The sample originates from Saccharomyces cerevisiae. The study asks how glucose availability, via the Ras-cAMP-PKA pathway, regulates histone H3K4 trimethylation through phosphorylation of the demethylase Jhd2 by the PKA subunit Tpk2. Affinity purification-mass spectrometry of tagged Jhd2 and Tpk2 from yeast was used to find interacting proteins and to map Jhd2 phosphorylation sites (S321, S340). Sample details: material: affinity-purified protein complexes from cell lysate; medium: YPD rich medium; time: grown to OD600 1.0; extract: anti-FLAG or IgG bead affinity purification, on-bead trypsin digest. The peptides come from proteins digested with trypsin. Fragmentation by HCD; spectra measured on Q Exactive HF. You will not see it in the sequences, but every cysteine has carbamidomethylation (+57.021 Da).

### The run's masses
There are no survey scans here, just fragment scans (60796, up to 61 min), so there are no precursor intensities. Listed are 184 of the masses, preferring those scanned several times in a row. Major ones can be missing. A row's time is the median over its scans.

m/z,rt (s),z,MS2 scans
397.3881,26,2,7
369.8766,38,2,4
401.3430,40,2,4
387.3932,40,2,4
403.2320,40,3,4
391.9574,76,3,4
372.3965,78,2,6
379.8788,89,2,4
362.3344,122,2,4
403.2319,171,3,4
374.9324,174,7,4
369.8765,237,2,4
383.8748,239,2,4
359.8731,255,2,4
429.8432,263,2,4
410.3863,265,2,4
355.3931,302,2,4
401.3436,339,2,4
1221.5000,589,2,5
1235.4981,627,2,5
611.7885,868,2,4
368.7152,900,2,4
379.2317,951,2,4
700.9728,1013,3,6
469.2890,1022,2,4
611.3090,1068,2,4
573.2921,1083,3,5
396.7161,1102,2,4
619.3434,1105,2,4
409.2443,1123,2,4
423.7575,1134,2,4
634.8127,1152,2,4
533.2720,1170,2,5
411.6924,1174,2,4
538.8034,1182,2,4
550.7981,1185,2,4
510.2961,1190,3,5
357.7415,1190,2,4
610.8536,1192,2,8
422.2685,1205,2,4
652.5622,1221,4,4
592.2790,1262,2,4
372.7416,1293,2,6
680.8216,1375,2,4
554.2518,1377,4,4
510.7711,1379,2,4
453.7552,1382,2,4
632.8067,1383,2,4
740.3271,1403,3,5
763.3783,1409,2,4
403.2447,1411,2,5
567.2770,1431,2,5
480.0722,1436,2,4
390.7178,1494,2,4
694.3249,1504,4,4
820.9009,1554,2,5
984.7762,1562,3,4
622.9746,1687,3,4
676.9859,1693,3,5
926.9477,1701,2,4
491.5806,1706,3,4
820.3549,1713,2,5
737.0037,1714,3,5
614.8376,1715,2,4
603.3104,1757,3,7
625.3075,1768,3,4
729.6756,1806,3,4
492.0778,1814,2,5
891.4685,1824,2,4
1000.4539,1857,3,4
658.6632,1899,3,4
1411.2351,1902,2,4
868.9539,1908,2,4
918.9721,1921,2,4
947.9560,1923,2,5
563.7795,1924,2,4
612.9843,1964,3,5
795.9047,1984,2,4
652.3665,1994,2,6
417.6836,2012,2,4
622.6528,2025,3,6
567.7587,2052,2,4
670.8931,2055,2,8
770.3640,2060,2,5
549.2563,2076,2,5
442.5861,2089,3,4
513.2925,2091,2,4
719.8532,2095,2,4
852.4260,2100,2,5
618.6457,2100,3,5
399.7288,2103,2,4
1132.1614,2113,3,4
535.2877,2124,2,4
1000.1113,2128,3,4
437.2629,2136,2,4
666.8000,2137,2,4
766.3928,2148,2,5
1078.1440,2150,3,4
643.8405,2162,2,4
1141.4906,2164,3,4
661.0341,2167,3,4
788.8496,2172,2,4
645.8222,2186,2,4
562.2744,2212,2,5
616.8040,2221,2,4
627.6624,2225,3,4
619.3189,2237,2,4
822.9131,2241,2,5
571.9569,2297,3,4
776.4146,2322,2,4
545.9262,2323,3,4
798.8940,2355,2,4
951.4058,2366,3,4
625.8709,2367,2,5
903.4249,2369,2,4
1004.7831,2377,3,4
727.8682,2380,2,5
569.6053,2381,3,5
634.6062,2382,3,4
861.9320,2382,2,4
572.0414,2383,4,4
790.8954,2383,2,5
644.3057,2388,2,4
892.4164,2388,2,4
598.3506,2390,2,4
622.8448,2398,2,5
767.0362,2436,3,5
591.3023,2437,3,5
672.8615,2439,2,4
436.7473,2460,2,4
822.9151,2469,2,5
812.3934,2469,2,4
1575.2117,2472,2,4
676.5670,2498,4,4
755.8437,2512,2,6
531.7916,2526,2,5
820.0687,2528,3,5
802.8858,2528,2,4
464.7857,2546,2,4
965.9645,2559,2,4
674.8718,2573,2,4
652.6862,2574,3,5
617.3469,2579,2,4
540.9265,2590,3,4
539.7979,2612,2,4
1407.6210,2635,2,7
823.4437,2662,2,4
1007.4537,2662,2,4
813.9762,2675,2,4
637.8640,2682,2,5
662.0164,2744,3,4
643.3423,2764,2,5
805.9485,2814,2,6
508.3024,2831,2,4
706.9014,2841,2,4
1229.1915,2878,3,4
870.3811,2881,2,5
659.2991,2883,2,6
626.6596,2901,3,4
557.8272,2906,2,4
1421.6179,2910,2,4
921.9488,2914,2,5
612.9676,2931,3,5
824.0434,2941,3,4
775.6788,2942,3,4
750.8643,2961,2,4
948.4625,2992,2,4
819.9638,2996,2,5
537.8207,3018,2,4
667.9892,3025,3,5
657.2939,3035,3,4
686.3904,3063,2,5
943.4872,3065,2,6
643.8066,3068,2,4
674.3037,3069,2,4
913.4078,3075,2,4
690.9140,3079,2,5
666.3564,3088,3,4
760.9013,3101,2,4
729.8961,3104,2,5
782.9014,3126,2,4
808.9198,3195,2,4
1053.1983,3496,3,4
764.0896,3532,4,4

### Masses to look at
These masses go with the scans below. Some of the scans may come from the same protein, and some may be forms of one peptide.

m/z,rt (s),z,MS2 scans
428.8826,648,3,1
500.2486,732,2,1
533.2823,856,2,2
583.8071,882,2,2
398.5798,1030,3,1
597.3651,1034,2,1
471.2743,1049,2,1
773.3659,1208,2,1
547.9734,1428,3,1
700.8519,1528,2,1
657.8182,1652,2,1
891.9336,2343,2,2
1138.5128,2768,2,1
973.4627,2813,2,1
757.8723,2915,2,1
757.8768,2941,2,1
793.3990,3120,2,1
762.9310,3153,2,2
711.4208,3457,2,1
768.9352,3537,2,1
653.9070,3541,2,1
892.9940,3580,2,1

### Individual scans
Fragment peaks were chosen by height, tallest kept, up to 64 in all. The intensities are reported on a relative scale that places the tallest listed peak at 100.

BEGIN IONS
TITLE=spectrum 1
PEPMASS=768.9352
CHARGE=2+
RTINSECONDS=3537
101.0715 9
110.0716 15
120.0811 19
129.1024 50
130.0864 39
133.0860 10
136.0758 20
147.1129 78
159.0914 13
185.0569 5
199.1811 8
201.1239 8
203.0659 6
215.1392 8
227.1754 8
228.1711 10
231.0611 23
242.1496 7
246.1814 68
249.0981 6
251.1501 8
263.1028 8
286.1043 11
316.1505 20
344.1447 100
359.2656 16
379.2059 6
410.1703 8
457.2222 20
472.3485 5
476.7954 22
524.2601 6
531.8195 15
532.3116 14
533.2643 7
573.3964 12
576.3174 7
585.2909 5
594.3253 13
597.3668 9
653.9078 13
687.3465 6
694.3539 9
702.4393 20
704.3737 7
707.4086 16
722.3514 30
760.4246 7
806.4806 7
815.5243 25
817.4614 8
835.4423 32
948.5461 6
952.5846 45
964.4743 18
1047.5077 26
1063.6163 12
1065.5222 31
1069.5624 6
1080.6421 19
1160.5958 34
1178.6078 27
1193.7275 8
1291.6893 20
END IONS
Assignments:
  344.1447 b3
  147.1129 y1
  246.1814 y2
  129.1024 y1-H2O
  952.5846 y8
  130.0864 y1-NH3
  1160.5958 b10-H2O
  1065.5222 b9
  722.3514 b6
  1178.6078 b10
  1047.5077 b9-H2O
  815.5243 y7
  231.0611 b2
  476.7954 y8²⁺
  702.4393 y6
  1291.6893 b11
  316.1505 a3
  1080.6421 y9
  964.4743 b8
  359.2656 y3
  531.8195 y9-H2O²⁺
  110.0716 H immonium
  532.3116 y9-NH3²⁺
  653.9078 y11²⁺
  573.3964 y5
  1063.6163 y9-NH3
  228.1711 y2-H2O
  101.0715 Q immonium
  597.3668 y10²⁺
  694.3539 a6
  1193.7275 y10
  199.1811 int LL-CO
  251.1501 int HI
  215.1392 int TL
  227.1754 int LL
  533.2643 b9²⁺
  242.1496 int LQ
  760.4246 precursor-NH3²⁺
  379.2059 int LQH
  524.2601 b9-H2O²⁺
  203.0659 a2
  472.3485 y4
  585.2909 b5
Putative peptide: DDLLQHIETLIVK
Match probability: 99%
Protein: Asparagine--tRNA ligase, cytoplasmic (DED81, P38707)

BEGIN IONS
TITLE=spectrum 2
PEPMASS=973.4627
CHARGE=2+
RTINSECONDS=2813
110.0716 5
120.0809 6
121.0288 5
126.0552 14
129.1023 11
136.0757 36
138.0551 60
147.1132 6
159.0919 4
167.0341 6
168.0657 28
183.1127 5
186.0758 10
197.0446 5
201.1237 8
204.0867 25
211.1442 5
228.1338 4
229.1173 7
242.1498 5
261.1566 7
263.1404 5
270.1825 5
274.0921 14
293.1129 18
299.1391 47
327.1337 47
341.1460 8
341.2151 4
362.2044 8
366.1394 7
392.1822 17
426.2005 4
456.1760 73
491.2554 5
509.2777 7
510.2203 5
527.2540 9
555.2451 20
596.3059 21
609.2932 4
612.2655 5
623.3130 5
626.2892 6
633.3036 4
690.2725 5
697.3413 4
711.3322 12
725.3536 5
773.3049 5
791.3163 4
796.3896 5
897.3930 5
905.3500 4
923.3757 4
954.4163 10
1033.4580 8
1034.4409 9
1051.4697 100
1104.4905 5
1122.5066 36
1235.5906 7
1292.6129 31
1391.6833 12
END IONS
Assignments:
  1051.4697 y10
  456.1760 b3
  299.1391 a2
  327.1337 b2
  136.0757 Y immonium
  1122.5066 y11
  1292.6129 y13
  596.3059 y5
  555.2451 b4
  293.1129 int YE
  392.1822 int YEV
  1391.6833 y14
  711.3322 b6
  129.1023 y1-H2O
  954.4163 y9
  1034.4409 y10-NH3
  527.2540 a4
  1033.4580 y10-H2O
  201.1237 int EV-CO
  341.1460 int PGGE
  362.2044 y3
  229.1173 int EV
  261.1566 y2
  1235.5906 b12
  509.2777 y4
  120.0809 F immonium
  147.1132 y1
  491.2554 y4-H2O
  242.1498 int GLA
  1104.4905 y11-H2O
  897.3930 y8
  270.1825 int VGL
  609.2932 y12-H2O²⁺
Putative peptide: YYEVVGLAPGGEDSFTNK
Match probability: 99%
Protein: Asparagine--tRNA ligase, cytoplasmic (DED81, P38707)

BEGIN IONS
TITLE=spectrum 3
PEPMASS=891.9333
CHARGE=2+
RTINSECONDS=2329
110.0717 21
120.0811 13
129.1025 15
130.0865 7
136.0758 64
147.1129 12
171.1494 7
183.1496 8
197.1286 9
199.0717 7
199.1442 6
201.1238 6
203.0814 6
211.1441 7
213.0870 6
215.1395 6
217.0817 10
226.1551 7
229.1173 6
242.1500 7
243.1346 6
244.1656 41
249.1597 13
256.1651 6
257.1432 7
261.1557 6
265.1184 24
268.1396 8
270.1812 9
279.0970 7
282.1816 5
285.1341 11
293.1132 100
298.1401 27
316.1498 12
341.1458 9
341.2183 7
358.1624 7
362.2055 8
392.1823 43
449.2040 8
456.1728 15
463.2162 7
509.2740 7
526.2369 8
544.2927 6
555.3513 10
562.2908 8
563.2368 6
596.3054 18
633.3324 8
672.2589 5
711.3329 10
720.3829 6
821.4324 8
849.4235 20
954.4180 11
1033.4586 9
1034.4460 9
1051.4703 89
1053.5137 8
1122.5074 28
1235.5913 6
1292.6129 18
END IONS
Compared with scan 2, the neutral mass is about 163.06 Da lighter. The peaks in common include that scan's y2, y3, y4, y5, y9, y10, y11 and y13. Shifted by that mass: that scan's b3 to 293.1132 (b2 here), b4 to 392.1823 (b3 here).
Assignments:
  293.1132 b2
  1051.4703 y10
  136.0758 Y immonium
  392.1823 b3
  1122.5074 y11
  265.1184 a2
  1292.6129 y13
  596.3054 y5
  456.1728 int PGGED
  129.1025 y1-H2O
  120.0811 F immonium
  147.1129 y1
  954.4180 y9
  711.3329 y6
  1033.4586 y10-H2O
  270.1812 int VGL
  341.1458 int PGGE
  1034.4460 y10-NH3
  526.2369 y10²⁺
  449.2040 y8²⁺
  362.2055 y3
  171.1494 int VV-CO
  242.1500 int GLA
  130.0865 y1-NH3
  509.2740 y4
  341.2183 int VGLA
  256.1651 int VVG
  1235.5913 y12
  229.1173 int EV
  261.1557 y2
  201.1238 int EV-CO
  199.1442 int VV
  282.1816 int LAP
Putative peptide: YEVVGLAPGGEDSFTNK
Match probability: 99%
Protein: Asparagine--tRNA ligase, cytoplasmic (DED81, P38707)

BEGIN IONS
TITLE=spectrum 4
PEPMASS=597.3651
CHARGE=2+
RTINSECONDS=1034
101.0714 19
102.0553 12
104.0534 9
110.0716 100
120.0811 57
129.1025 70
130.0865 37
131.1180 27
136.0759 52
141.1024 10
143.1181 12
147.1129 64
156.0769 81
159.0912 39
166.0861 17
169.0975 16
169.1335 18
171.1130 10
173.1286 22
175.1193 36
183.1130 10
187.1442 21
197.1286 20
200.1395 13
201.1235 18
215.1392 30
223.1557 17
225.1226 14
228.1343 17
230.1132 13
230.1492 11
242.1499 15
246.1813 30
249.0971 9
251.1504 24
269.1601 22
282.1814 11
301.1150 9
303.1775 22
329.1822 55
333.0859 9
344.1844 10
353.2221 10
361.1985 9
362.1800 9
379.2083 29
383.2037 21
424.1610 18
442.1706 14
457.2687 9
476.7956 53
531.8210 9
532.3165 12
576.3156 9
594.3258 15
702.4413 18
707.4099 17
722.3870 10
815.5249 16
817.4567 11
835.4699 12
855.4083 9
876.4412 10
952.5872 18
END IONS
Compared with scan 1, this peptide measures about 343.14 Da lighter. Shared peaks include that scan's y1, y2, y6, y7, y8 and y8²⁺. Moved by the same mass: that scan's b5 to 242.1499 (b2 here), b6 to 379.2083 (b3 here), b9 to 722.3870 (b6 here), b10 to 835.4699 (b7 here).
Assignments:
  110.0716 H immonium
  129.1025 y1-H2O
  147.1129 y1
  476.7956 y8²⁺
  130.0865 y1-NH3
  246.1813 y2
  379.2083 b3
  101.0714 Q immonium
  952.5872 y8
  702.4413 y6
  815.5249 y7
  242.1499 b2
  225.1226 b2-NH3
  102.0553 E immonium
  835.4699 b7
  532.3165 y9-NH3²⁺
  817.4567 b7-H2O
  344.1844 int IET
  722.3870 b6
  531.8210 y9-H2O²⁺
  361.1985 b3-H2O
  362.1800 b3-NH3
  457.2687 int IETL
Putative peptide: LQHIETLIVK
Match probability: 99%
Protein: Asparagine--tRNA ligase, cytoplasmic (DED81, P38707)

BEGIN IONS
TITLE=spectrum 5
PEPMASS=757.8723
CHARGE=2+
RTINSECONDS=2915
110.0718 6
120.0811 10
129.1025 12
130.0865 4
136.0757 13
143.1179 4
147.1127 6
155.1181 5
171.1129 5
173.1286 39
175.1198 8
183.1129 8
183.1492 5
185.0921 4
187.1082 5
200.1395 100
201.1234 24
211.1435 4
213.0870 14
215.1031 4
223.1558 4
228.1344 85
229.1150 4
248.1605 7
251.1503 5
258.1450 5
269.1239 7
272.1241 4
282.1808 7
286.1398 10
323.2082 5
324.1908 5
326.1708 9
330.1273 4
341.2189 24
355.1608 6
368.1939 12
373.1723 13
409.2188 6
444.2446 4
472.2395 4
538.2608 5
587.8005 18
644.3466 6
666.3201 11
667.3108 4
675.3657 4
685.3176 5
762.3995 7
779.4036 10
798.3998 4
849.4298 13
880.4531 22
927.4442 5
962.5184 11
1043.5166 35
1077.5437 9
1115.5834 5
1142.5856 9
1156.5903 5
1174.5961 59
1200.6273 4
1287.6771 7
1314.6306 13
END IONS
Assignments:
  173.1286 a2
  1043.5166 y8
  201.1234 b2
  880.4531 y7
  136.0757 Y immonium
  849.4298 b8
  373.1723 b4
  1314.6306 y11
  666.3201 y5
  286.1398 int LGD
  120.0811 F immonium
  779.4036 y6
  1142.5856 y9
  175.1198 y1
  183.1129 b2-H2O
  409.2188 y3
  355.1608 b4-H2O
  258.1450 b3
  538.2608 y4
  272.1241 int GDV
  444.2446 a5
  472.2395 b5
Putative peptide: SLGDVYTIQESFR
Match probability: 90%
Protein: Asparagine--tRNA ligase, cytoplasmic (DED81, P38707)

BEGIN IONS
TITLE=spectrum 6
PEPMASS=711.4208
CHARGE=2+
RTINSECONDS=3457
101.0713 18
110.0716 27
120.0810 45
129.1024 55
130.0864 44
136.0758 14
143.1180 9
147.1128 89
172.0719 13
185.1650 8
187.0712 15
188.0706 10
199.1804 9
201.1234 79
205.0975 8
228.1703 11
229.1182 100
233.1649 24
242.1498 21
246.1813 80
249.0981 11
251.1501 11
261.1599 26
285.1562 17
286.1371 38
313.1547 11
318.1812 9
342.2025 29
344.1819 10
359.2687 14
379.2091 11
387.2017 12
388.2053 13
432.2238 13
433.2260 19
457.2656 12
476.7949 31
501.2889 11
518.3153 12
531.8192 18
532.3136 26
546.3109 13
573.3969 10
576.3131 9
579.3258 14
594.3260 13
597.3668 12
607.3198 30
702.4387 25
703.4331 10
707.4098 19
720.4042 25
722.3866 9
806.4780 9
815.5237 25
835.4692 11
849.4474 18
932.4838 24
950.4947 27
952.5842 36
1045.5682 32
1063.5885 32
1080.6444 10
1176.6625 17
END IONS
Compared with scan 1, the neutral mass is about 115.03 Da lighter. The peaks in common include scan 1's y3, y5, y6, y7, y8, y8²⁺, y9 and y10²⁺. Moved by the same mass: that scan's b3 to 229.1182 (b2 here), b6 to 607.3198 (b5 here), b8 to 849.4474 (b7 here), b9 to 950.4947 (b8 here), b10 to 1063.5885 (b9 here).
Assignments:
  229.1182 b2
  147.1128 y1
  246.1813 y2
  201.1234 a2
  129.1024 y1-H2O
  130.0864 y1-NH3
  952.5842 y8
  1063.5885 b9
  1045.5682 b9-H2O
  476.7949 y8²⁺
  607.3198 b5
  342.2025 b3
  110.0716 H immonium
  950.4947 b8
  532.3136 y9-NH3²⁺
  720.4042 b6
  702.4387 y6
  815.5237 y7
  932.4838 b8-H2O
  242.1498 int LQ
  531.8192 y9-H2O²⁺
  101.0713 Q immonium
  849.4474 b7
  1176.6625 b10
  359.2687 y3
  579.3258 a5
  597.3668 y10²⁺
  457.2656 int IETL
  379.2091 int LQH
  251.1501 int HI
  228.1703 y2-H2O
  1080.6444 y9
  573.3969 y5
  344.1819 int IET
Putative peptide: DLLQHIETLIVK
Match probability: 99%
Protein: Asparagine--tRNA ligase, cytoplasmic (DED81, P38707)

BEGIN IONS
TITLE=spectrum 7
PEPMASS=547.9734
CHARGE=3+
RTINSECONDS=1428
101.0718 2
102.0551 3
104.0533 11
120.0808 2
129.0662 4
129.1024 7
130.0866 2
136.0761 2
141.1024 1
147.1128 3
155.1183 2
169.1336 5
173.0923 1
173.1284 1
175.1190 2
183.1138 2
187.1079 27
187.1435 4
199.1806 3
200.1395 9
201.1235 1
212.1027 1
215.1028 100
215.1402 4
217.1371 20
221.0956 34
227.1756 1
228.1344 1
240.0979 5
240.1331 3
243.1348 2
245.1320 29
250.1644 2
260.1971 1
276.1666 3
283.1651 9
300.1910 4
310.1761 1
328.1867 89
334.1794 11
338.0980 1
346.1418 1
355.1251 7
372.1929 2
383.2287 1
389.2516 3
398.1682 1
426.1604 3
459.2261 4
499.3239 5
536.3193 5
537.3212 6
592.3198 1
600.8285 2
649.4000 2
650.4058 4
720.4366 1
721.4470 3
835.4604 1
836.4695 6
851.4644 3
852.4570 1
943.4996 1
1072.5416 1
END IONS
Assignments:
  200.1395 a2
  129.1024 y1-H2O
  499.3239 y5
  147.1128 y1
  102.0551 E immonium
  600.8285 y11²⁺
  250.1644 y5²⁺
  130.0866 y1-NH3
  228.1344 b2
  260.1971 y2
  592.3198 y11-NH3²⁺
Putative peptide: NITIKEDESLPAAIK
Match probability: 90%
Protein: Asparagine--tRNA ligase, cytoplasmic (DED81, P38707)

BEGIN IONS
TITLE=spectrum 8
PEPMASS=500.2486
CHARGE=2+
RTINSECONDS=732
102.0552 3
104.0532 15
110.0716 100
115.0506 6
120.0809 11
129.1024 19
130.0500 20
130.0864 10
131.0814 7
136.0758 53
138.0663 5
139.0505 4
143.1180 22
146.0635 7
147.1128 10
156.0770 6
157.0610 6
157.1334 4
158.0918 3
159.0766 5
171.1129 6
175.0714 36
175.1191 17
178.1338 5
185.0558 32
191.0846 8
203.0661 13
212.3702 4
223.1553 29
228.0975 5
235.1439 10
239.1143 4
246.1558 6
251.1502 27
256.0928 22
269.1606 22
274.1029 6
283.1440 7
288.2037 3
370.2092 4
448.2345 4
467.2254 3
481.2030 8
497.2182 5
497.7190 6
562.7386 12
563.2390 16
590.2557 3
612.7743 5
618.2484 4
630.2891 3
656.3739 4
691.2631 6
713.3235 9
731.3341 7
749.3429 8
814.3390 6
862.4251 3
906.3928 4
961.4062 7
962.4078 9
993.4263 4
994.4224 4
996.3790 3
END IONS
Assignments:
  110.0716 H immonium
  136.0758 Y immonium
  223.1553 a2
  251.1502 b2
  269.1606 y2
  713.3235 b6-H2O
  749.3429 y6
  731.3341 b6
  370.2092 y3
  630.2891 b5
  102.0552 E immonium
  862.4251 y7
  467.2254 b4
Putative peptide: HLSEYTHI
Match probability: 60%
Protein: Asparagine--tRNA ligase, cytoplasmic (DED81, P38707), if the peptide is right

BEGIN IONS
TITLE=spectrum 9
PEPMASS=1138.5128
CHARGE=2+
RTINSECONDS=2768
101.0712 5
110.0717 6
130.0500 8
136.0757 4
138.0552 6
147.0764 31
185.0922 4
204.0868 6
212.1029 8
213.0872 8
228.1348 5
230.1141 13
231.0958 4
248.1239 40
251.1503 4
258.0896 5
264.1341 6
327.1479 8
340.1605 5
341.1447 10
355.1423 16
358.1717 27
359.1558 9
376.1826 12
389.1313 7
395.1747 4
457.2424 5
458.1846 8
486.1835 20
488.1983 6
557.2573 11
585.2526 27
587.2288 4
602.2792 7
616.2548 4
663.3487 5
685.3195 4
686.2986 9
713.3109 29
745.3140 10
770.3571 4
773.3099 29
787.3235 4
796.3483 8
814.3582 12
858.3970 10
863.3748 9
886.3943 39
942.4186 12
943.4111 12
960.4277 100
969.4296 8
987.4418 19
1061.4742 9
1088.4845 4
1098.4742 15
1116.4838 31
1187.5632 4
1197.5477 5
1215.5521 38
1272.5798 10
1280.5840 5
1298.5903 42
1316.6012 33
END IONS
Assignments:
  960.4277 y8
  1298.5903 b11-H2O
  248.1239 y2
  886.3943 b7
  1215.5521 b10
  1316.6012 b11
  1116.4838 b9
  147.0764 y1
  773.3099 b6
  713.3109 int PPCMVQ
  585.2526 int PPCMV
  358.1717 y3-H2O
  486.1835 int PPCM
  987.4418 b8
  355.1423 int PPC
  1098.4742 b9-H2O
  230.1141 y2-H2O
  376.1826 y3
  942.4186 y8-H2O
  858.3970 a7
  745.3140 a6
  1061.4742 y9
  359.1558 y3-NH3
  863.3748 y7
  130.0500 y1-NH3
  969.4296 b8-H2O
  389.1313 int PCM
  488.1983 int PCMV
  110.0717 H immonium
  101.0712 Q immonium
  228.1348 int VQ
  258.0896 int PC
  1197.5477 b10-H2O
  457.2424 y4-H2O
  616.2548 int PCMVQ
  1187.5632 a10
  1088.4845 a9
  231.0958 y2-NH3
  251.1503 int HL
  136.0757 Y immonium
Putative peptide: VYDEEHLTEVTPPCMVQTQ
Match probability: 99%
Protein: Asparagine--tRNA ligase, cytoplasmic (DED81, P38707)

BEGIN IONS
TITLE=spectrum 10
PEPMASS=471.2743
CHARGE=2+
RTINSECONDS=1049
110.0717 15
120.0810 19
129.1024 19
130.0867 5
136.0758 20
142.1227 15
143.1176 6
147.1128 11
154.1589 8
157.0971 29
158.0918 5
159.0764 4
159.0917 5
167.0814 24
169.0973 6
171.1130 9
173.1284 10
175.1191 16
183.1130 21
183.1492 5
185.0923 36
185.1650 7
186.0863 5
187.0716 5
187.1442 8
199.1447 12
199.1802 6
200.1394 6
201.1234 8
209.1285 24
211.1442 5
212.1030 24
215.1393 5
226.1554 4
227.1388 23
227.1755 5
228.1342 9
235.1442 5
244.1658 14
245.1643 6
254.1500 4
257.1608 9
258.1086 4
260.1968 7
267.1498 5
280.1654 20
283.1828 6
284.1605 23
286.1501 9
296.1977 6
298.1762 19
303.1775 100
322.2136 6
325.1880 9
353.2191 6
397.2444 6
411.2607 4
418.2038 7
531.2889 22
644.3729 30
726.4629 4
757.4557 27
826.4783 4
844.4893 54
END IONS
Assignments:
  303.1775 y2
  844.4893 y7
  185.0923 b2
  644.3729 y5
  157.0971 a2
  757.4557 y6
  167.0814 b2-H2O
  531.2889 y4
  183.1130 int SL-H2O
  280.1654 b3-H2O
  298.1762 b3
  175.1191 y1
  173.1284 int SL-CO
  286.1501 y2-NH3
  201.1234 int SL
  418.2038 y3
  199.1802 int LL-CO
  227.1755 int LL
  158.0918 y1-NH3
  826.4783 y7-H2O
  411.2607 b4
Putative peptide: PSLLLDQR
Match probability: 99%
Protein: Asparagine--tRNA ligase, cytoplasmic (DED81, P38707)

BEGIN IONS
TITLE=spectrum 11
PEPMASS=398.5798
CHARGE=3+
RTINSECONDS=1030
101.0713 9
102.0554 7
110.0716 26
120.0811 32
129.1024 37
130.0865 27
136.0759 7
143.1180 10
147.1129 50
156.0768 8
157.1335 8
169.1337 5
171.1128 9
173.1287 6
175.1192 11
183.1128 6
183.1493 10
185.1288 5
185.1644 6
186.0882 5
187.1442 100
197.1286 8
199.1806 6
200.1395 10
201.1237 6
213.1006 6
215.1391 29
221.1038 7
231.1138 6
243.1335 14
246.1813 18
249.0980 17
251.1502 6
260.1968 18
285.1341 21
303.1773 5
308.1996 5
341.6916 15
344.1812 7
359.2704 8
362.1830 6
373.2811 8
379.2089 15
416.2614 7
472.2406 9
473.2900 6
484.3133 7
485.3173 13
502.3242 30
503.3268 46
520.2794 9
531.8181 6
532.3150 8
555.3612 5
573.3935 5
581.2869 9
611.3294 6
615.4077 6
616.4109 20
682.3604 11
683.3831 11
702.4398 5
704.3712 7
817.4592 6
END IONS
Same neutral mass as scan 4, at another charge and at about the same time. Shared peaks include scan 4's b3, y1, y2 and y6.
Assignments:
  147.1129 y1
  129.1024 y1-H2O
  130.0865 y1-NH3
  110.0716 H immonium
  246.1813 y2
  379.2089 b3
  101.0713 Q immonium
  532.3150 y9-NH3²⁺
  344.1812 int IET
  102.0554 E immonium
  704.3712 b6-H2O
  531.8181 y9-H2O²⁺
  362.1830 b3-NH3
  817.4592 b7-H2O
  702.4398 y6
  573.3935 y5
Putative peptide: LQHIETLIVK
Match probability: 99%
Protein: Asparagine--tRNA ligase, cytoplasmic (DED81, P38707)

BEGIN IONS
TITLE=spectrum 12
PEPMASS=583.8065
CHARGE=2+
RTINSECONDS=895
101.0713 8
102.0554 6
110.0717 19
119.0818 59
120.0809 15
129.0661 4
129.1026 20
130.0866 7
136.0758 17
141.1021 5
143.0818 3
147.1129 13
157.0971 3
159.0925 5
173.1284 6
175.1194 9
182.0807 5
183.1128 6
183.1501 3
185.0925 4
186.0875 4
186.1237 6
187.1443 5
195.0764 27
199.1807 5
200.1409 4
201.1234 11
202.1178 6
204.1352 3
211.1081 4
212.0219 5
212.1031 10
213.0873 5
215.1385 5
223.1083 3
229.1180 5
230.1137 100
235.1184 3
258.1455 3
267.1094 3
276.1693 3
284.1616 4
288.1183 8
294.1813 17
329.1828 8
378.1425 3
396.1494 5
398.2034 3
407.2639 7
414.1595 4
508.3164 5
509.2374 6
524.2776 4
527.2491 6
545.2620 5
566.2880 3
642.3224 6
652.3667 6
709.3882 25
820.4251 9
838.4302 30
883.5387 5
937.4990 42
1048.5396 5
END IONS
Assignments:
  230.1137 b2
  937.4990 y9
  838.4302 y8
  709.3882 y7
  129.1026 y1-H2O
  294.1813 y2
  120.0809 F immonium
  147.1129 y1
  201.1234 int VE-CO
  212.1031 b2-H2O
  820.4251 y8-H2O
  101.0713 Q immonium
  329.1828 b3
  130.0866 y1-NH3
  407.2639 y3
  202.1178 a2
  102.0554 E immonium
  652.3667 y6
  187.1443 int TL-CO
  215.1385 int TL
  229.1180 int VE
  508.3164 y4
  1048.5396 y10-NH3
  213.0873 b2-NH3
  211.1081 int VE-H2O
  524.2776 y10-H2O²⁺
  276.1693 y2-H2O
Putative peptide: TQVEGGSTLFK
Match probability: 99%
Protein: Asparagine--tRNA ligase, cytoplasmic (DED81, P38707)

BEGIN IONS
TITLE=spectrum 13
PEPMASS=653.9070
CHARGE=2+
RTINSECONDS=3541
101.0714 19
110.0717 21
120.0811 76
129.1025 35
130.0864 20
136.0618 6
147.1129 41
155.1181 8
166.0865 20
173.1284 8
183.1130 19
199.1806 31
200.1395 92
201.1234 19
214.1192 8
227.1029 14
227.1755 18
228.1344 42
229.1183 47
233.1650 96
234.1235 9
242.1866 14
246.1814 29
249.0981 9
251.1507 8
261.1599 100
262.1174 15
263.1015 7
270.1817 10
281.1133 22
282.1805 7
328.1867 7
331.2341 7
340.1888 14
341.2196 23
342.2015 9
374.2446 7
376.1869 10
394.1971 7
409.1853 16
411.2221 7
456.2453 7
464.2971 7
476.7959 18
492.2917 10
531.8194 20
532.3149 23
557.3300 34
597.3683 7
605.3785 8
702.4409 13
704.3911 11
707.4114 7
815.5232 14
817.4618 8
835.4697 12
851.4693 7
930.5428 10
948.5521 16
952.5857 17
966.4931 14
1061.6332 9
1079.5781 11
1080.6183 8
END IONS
Relative to scan 11, this peptide measures about 113.08 Da heavier. Recurring here: scan 11's y1, y2 and y6. Shifted by that mass: scan 11's b3 to 492.2917 (b4 here).
Assignments:
  147.1129 y1
  129.1025 y1-H2O
  199.1806 a2
  246.1814 y2
  532.3149 y9-NH3²⁺
  110.0717 H immonium
  130.0864 y1-NH3
  531.8194 y9-H2O²⁺
  101.0714 Q immonium
  476.7959 y8²⁺
  227.1755 b2
  952.5857 y8
  948.5521 b8
  815.5232 y7
  702.4409 y6
  835.4697 b7
  492.2917 b4
  930.5428 b8-H2O
  1061.6332 b9
  817.4618 b7-H2O
  605.3785 b5
  597.3683 y10²⁺
  464.2971 a4
Putative peptide: LLQHIETLIVK
Match probability: 99%
Protein: Asparagine--tRNA ligase, cytoplasmic (DED81, P38707)

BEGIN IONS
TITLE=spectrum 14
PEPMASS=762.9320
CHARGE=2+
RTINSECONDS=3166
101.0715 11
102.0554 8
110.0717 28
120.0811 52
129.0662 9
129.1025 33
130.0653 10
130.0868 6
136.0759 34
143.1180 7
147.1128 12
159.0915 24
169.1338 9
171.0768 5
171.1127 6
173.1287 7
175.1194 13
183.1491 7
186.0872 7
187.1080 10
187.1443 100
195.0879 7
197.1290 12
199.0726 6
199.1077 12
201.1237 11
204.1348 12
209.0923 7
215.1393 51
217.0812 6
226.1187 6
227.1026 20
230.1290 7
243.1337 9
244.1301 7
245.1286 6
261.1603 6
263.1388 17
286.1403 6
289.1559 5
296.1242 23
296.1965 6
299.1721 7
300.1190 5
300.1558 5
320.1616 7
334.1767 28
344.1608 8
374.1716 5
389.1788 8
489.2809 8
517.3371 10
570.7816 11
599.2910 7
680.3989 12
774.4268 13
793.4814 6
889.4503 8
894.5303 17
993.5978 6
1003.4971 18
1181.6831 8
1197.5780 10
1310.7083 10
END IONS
Assignments:
  187.1443 a2
  215.1393 b2
  136.0759 Y immonium
  129.1025 y1-H2O
  334.1767 int LYG
  894.5303 y8
  147.1128 y1
  197.1290 b2-H2O
  680.3989 y6
  517.3371 y5
  102.0554 E immonium
  1181.6831 y11
  993.5978 y9
  793.4814 y7
  130.0868 y1-NH3
Putative peptide: TLESTVTLYGTIVK
Match probability: 99%
Protein: Asparagine--tRNA ligase, cytoplasmic (DED81, P38707)

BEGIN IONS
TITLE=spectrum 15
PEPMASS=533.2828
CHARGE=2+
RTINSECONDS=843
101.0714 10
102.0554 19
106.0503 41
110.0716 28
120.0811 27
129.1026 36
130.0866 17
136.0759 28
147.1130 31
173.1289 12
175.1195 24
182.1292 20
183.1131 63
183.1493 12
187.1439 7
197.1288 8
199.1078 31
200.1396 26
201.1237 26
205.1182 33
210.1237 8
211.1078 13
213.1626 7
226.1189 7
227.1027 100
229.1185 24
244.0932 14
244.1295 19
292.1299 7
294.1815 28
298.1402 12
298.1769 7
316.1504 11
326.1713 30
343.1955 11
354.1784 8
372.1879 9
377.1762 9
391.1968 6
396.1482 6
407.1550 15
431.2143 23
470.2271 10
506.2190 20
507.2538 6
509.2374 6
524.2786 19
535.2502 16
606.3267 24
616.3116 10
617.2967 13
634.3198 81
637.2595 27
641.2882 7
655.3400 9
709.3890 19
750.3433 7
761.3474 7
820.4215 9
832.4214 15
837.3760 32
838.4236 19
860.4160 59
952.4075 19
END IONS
Compared with scan 12, the neutral mass is about 101.05 Da lighter. The peaks in common include scan 12's y1, y2, y7 and y8.
Assignments:
  129.1026 y1-H2O
  147.1130 y1
  294.1815 y2
  120.0811 F immonium
  200.1396 a2
  709.3890 y7
  102.0554 E immonium
  838.4236 y8
  524.2786 precursor-H2O²⁺
  130.0866 y1-NH3
  211.1078 b2-NH3
  101.0714 a1
  820.4215 y8-H2O
  210.1237 b2-H2O
  298.1769 y5²⁺
  641.2882 b7-H2O
Putative peptide: QVEGGSTLFK
Match probability: 99%
Protein: Asparagine--tRNA ligase, cytoplasmic (DED81, P38707)

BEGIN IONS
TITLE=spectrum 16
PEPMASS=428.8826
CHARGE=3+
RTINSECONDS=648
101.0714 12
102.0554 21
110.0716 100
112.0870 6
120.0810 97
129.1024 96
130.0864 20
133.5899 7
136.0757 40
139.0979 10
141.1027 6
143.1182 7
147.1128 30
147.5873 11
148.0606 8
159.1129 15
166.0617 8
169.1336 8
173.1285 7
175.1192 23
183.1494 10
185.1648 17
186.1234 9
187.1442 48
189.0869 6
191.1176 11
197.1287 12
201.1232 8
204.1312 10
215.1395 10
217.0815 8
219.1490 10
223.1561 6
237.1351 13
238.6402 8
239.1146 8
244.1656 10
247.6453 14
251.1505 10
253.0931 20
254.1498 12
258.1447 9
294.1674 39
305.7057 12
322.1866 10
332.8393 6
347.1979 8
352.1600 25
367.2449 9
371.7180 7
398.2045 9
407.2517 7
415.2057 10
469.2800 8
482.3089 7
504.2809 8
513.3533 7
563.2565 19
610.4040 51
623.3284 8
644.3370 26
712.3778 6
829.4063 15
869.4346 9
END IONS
Assignments:
  110.0716 H immonium
  136.0757 Y immonium
  294.1674 b2
  102.0554 E immonium
  247.6453 b4²⁺
  147.5873 b2²⁺
  204.1312 b3²⁺
  398.2045 y3
  869.4346 b7-H2O
  148.0606 y1
  238.6402 b4-H2O²⁺
  623.3284 b5
  407.2517 b3
  112.0870 R-NH3 immonium
Putative peptide: RHLSEYTHIE
Match probability: 50%
Protein: Asparagine--tRNA ligase, cytoplasmic (DED81, P38707), if the peptide is right

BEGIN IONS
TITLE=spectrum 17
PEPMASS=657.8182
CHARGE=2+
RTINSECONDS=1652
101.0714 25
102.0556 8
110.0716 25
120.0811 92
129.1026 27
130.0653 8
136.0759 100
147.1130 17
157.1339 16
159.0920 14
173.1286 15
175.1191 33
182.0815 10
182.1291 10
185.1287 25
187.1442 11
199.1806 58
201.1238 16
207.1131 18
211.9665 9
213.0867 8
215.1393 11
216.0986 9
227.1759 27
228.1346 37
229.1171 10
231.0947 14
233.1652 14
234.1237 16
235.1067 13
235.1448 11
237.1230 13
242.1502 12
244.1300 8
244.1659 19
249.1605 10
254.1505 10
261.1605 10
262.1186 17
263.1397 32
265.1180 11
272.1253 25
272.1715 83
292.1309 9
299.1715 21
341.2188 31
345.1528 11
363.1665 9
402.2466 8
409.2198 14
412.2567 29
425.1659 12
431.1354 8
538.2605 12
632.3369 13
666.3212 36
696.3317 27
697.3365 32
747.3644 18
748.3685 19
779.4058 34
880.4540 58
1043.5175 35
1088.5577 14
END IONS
Compared with scan 5, the neutral mass is about 200.11 Da lighter. Shared peaks include that scan's y1, y3, y4, y5, y6, y7 and y8. Shifted by that mass: that scan's b5 to 272.1253 (b3 here).
Assignments:
  136.0759 Y immonium
  120.0811 F immonium
  880.4540 y7
  666.3212 y5
  1043.5175 y8
  779.4058 y6
  175.1191 y1
  101.0714 Q immonium
  272.1253 b3
  409.2198 y3
  538.2605 y4
  102.0556 E immonium
  244.1300 a3
Putative peptide: GDVYTIQESFR
Match probability: 99%
Protein: Asparagine--tRNA ligase, cytoplasmic (DED81, P38707)

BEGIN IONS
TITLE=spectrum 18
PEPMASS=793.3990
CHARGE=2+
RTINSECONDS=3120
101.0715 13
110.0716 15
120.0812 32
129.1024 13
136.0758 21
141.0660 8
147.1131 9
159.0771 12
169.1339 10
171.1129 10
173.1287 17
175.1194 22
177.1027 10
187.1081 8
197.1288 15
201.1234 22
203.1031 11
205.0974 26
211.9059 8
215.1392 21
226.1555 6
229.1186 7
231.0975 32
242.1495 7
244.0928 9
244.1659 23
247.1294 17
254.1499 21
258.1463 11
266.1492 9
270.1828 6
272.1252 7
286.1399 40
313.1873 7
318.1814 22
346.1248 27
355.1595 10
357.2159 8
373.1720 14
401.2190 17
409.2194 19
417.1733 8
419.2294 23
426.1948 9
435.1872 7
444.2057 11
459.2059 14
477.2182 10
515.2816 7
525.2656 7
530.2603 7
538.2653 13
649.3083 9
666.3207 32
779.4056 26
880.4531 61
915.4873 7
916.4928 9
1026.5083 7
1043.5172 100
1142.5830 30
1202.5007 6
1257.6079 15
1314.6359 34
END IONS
Against scan 5, the neutral mass is about 71.05 Da heavier. The peaks in common include scan 5's y3, y4, y5, y6, y7, y8, y9 and y11.
Assignments:
  1043.5172 y8
  880.4531 y7
  286.1399 int LGD
  1314.6359 y11
  666.3207 y5
  120.0812 F immonium
  1142.5830 y9
  779.4056 y6
  244.1659 a3
  175.1194 y1
  201.1234 int SL
  136.0758 Y immonium
  215.1392 int TI
  254.1499 b3-H2O
  409.2194 y3
  173.1287 int SL-CO
  1257.6079 y10
  197.1288 int TI-H2O
  373.1720 int SLGD
  538.2653 y4
  101.0715 Q immonium
  159.0771 b2
  444.2057 b5
  258.1463 int SLG
  171.1129 int LG
  649.3083 y11-NH3²⁺
  426.1948 b5-H2O
  141.0660 b2-H2O
  272.1252 int GDV
  242.1495 int IQ
  525.2656 b6-H2O
  435.1872 int GDVY
Putative peptide: ASLGDVYTIQESFR
Match probability: 99%
Protein: Asparagine--tRNA ligase, cytoplasmic (DED81, P38707)

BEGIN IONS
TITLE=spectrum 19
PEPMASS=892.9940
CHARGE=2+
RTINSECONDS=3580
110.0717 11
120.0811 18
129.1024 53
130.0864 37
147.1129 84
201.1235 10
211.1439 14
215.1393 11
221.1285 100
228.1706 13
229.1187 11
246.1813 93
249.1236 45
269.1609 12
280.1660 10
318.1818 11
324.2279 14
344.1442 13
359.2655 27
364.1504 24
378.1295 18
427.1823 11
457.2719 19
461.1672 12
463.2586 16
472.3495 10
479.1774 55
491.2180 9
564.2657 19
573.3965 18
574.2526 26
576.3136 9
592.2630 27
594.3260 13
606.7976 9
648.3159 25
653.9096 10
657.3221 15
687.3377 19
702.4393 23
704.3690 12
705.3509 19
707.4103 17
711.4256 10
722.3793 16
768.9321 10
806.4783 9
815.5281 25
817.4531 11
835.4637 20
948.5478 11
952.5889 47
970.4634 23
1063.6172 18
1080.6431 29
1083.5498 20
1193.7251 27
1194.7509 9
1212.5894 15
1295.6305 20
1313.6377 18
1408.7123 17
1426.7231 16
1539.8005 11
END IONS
Against scan 1, the neutral mass is about 248.12 Da heavier. Shared peaks include scan 1's y4, y5, y6, y7, y8, y9, y10 and y11²⁺. Shifted by that mass: that scan's b2 to 479.1774 (b4 here), b3 to 592.2630 (b5 here), b6 to 970.4634 (b8 here), b8 to 1212.5894 (b10 here), b9 to 1313.6377 (b11 here).
Assignments:
  221.1285 a2
  246.1813 y2
  147.1129 y1
  479.1774 b4
  129.1024 y1-H2O
  952.5889 y8
  249.1236 b2
  130.0864 y1-NH3
  1080.6431 y9
  592.2630 b5
  1193.7251 y10
  359.2655 y3
  574.2526 b5-H2O
  648.3159 b11-H2O²⁺
  815.5281 y7
  364.1504 b3
  702.4393 y6
  970.4634 b8
  1083.5498 b9
  1295.6305 b11-H2O
  687.3377 b6-H2O
  564.2657 a5
  705.3509 b6
  1313.6377 b11
  120.0811 F immonium
  378.1295 int FDD
  573.3965 y5
  1063.6172 y9-NH3
  1408.7123 b12-H2O
  1426.7231 b12
  657.3221 b11²⁺
  1212.5894 b10
  228.1706 y2-H2O
  344.1442 int DDL
  461.1672 b4-H2O
  110.0717 H immonium
  1539.8005 b13
  229.1187 int DL
  215.1393 int TL
  768.9321 y13²⁺
  653.9096 y11²⁺
  201.1235 int DL-CO
  711.4256 y12²⁺
  472.3495 y4
  606.7976 b10²⁺
Putative peptide: TFDDLLQHIETLIVK
Match probability: 99%
Protein: Asparagine--tRNA ligase, cytoplasmic (DED81, P38707)

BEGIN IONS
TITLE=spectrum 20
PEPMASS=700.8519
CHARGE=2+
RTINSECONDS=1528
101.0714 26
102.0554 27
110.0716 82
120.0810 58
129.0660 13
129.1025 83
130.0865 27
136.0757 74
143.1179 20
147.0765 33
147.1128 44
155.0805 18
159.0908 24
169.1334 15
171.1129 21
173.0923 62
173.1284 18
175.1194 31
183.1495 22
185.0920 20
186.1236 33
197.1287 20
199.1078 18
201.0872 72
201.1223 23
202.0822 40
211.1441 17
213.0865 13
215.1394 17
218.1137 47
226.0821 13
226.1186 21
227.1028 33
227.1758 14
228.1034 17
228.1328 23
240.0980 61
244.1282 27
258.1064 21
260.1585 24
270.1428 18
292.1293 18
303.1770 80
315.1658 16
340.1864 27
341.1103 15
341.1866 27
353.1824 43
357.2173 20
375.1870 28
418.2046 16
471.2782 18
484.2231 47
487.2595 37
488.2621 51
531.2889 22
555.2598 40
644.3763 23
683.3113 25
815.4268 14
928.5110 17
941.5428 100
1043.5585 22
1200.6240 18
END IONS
Against scan 10, the neutral mass is about 459.16 Da heavier. The peaks in common include that scan's y1, y2, y3, y4 and y5.
Assignments:
  941.5428 y8
  303.1770 y2
  201.0872 b2
  173.0923 a2
  240.0980 b3-H2O
  175.1194 y1
  102.0554 E immonium
  101.0714 Q immonium
  644.3763 y5
  531.2889 y4
  258.1064 b3
  1200.6240 y11
  471.2782 y8²⁺
  418.2046 y3
Putative peptide: AEGSDPSLLLDQR
Match probability: 99%
Protein: Asparagine--tRNA ligase, cytoplasmic (DED81, P38707)

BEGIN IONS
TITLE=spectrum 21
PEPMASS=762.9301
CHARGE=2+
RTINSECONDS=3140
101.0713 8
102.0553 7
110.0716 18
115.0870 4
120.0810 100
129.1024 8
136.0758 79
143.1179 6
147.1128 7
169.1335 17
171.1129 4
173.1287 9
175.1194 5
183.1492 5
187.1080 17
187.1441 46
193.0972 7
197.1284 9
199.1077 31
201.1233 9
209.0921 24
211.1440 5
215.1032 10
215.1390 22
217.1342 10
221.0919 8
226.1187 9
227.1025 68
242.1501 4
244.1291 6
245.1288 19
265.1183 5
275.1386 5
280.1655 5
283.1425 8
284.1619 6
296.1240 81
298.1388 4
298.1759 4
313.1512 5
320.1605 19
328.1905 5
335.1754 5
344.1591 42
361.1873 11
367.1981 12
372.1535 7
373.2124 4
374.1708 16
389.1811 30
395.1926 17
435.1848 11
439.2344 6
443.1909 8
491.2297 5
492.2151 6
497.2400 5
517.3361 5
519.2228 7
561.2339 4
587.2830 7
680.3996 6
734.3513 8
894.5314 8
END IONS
The same precursor as scan 14 and at about the same time. The peaks in common include scan 14's b2, y1, y5, y6 and y8.
Assignments:
  136.0758 Y immonium
  187.1441 a2
  215.1390 b2
  197.1284 b2-H2O
  894.5314 y8
  129.1024 y1-H2O
  102.0553 E immonium
  147.1128 y1
  680.3996 y6
  517.3361 y5
Putative peptide: TLESTVTLYGTIVK
Match probability: 65%
Protein: Asparagine--tRNA ligase, cytoplasmic (DED81, P38707), if the peptide is right

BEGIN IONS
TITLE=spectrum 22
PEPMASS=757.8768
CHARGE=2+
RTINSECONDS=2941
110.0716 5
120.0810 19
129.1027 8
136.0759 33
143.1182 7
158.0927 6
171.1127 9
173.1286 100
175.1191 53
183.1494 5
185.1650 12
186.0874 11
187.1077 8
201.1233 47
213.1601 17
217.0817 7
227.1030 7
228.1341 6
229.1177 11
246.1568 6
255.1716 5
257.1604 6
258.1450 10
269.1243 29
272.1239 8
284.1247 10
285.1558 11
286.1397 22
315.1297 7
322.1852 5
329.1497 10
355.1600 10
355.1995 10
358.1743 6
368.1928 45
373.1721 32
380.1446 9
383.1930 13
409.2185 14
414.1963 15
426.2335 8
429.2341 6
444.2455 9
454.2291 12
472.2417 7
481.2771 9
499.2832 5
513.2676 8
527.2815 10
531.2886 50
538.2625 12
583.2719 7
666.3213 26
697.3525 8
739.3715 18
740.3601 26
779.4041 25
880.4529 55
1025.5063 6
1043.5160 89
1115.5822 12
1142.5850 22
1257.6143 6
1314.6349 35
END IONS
The same precursor as scan 5 and at about the same time. Shared peaks include that scan's y3, y4, y5, y6, y7, y8, y9 and y11.
Assignments:
  173.1286 a2
  1043.5160 y8
  880.4529 y7
  175.1191 y1
  201.1233 b2
  1314.6349 y11
  136.0759 Y immonium
  373.1721 b4
  666.3213 y5
  779.4041 y6
  286.1397 int LGD
  1142.5850 y9
  120.0810 F immonium
  409.2185 y3
  454.2291 b5-H2O
  538.2625 y4
  355.1600 b4-H2O
  258.1450 b3
  171.1127 int LG
  444.2455 a5
  272.1239 int GDV
  217.0817 int ES
  472.2417 b5
  143.1182 int LG-CO
  1257.6143 y10
  1025.5063 y8-H2O
  158.0927 y1-NH3
  322.1852 y2
Putative peptide: SLGDVYTIQESFR
Match probability: 99%
Protein: Asparagine--tRNA ligase, cytoplasmic (DED81, P38707)

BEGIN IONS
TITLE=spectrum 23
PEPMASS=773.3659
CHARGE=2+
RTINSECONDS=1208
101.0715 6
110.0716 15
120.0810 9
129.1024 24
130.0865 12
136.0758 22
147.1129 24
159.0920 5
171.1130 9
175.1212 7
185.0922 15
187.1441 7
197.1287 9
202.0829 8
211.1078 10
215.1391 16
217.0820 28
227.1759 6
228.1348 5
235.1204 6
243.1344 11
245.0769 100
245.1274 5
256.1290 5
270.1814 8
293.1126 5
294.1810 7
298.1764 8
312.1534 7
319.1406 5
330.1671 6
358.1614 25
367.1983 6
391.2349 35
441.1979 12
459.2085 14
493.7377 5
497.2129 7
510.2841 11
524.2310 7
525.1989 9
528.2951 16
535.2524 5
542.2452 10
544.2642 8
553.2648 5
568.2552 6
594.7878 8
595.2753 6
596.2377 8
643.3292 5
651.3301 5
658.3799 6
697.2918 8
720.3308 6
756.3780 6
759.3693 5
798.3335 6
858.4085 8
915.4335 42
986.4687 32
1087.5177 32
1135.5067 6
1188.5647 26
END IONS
Assignments:
  245.0769 b2
  915.4335 y8
  391.2349 y3
  1087.5177 y10
  986.4687 y9
  217.0820 a2
  1188.5647 y11
  358.1614 b3
  147.1129 y1
  129.1024 y1-H2O
  528.2951 y4
  215.1391 int LT
  110.0716 H immonium
  459.2085 b4
  130.0865 y1-NH3
  441.1979 b4-H2O
  243.1344 int EL
  510.2841 y4-H2O
  542.2452 b5-H2O
  120.0810 F immonium
  197.1287 int LT-H2O
  594.7878 y11²⁺
  858.4085 y7
  544.2642 y10²⁺
  294.1810 y2
  497.2129 int DHPF
  187.1441 int LT-CO
  101.0715 Q immonium
  235.1204 int HP
  330.1671 a3
  651.3301 y12²⁺
  535.2524 y10-H2O²⁺
  245.1274 int PF
  493.7377 y9²⁺
Putative peptide: DELTTAGSQDHPFK
Match probability: 99%
Protein: Asparagine--tRNA ligase, cytoplasmic (DED81, P38707)

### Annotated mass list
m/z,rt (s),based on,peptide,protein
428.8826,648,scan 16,RHLSEYTHIE (uncertain),"DED81, if the peptide is right"
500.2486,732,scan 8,HLSEYTHI (uncertain),"DED81, if the peptide is right"
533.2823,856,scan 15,QVEGGSTLFK,DED81
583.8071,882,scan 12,TQVEGGSTLFK,DED81
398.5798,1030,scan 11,LQHIETLIVK,DED81
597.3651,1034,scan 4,LQHIETLIVK,DED81
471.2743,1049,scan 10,PSLLLDQR,DED81
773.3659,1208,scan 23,DELTTAGSQDHPFK,DED81
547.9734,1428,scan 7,NITIKEDESLPAAIK,DED81
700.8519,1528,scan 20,AEGSDPSLLLDQR,DED81
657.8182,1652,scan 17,GDVYTIQESFR,DED81
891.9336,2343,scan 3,YEVVGLAPGGEDSFTNK,DED81
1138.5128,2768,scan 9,VYDEEHLTEVTPPCMVQTQ,DED81
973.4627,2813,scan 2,YYEVVGLAPGGEDSFTNK,DED81
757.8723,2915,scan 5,SLGDVYTIQESFR,DED81
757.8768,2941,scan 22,SLGDVYTIQESFR,DED81
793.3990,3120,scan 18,ASLGDVYTIQESFR,DED81
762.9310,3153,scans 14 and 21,TLESTVTLYGTIVK,DED81
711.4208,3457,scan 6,DLLQHIETLIVK,DED81
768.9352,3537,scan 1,DDLLQHIETLIVK,DED81
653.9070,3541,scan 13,LLQHIETLIVK,DED81
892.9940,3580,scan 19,TFDDLLQHIETLIVK,DED81

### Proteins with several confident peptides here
- Scans 1, 2, 3, 4, 5, 6, 7, 9, 10, 11, 12, 13, 14, 15, 17, 18, 19, 20, 22 and 23: 18 peptides of Asparagine--tRNA ligase, cytoplasmic (DED81, P38707). These scans cover residues 13-26, 104-118, 177-190, 207-224, 226-238, 264-291, 314-327 and 351-365 of its 554 residues. Scans 8, 16 and 21 may belong here too.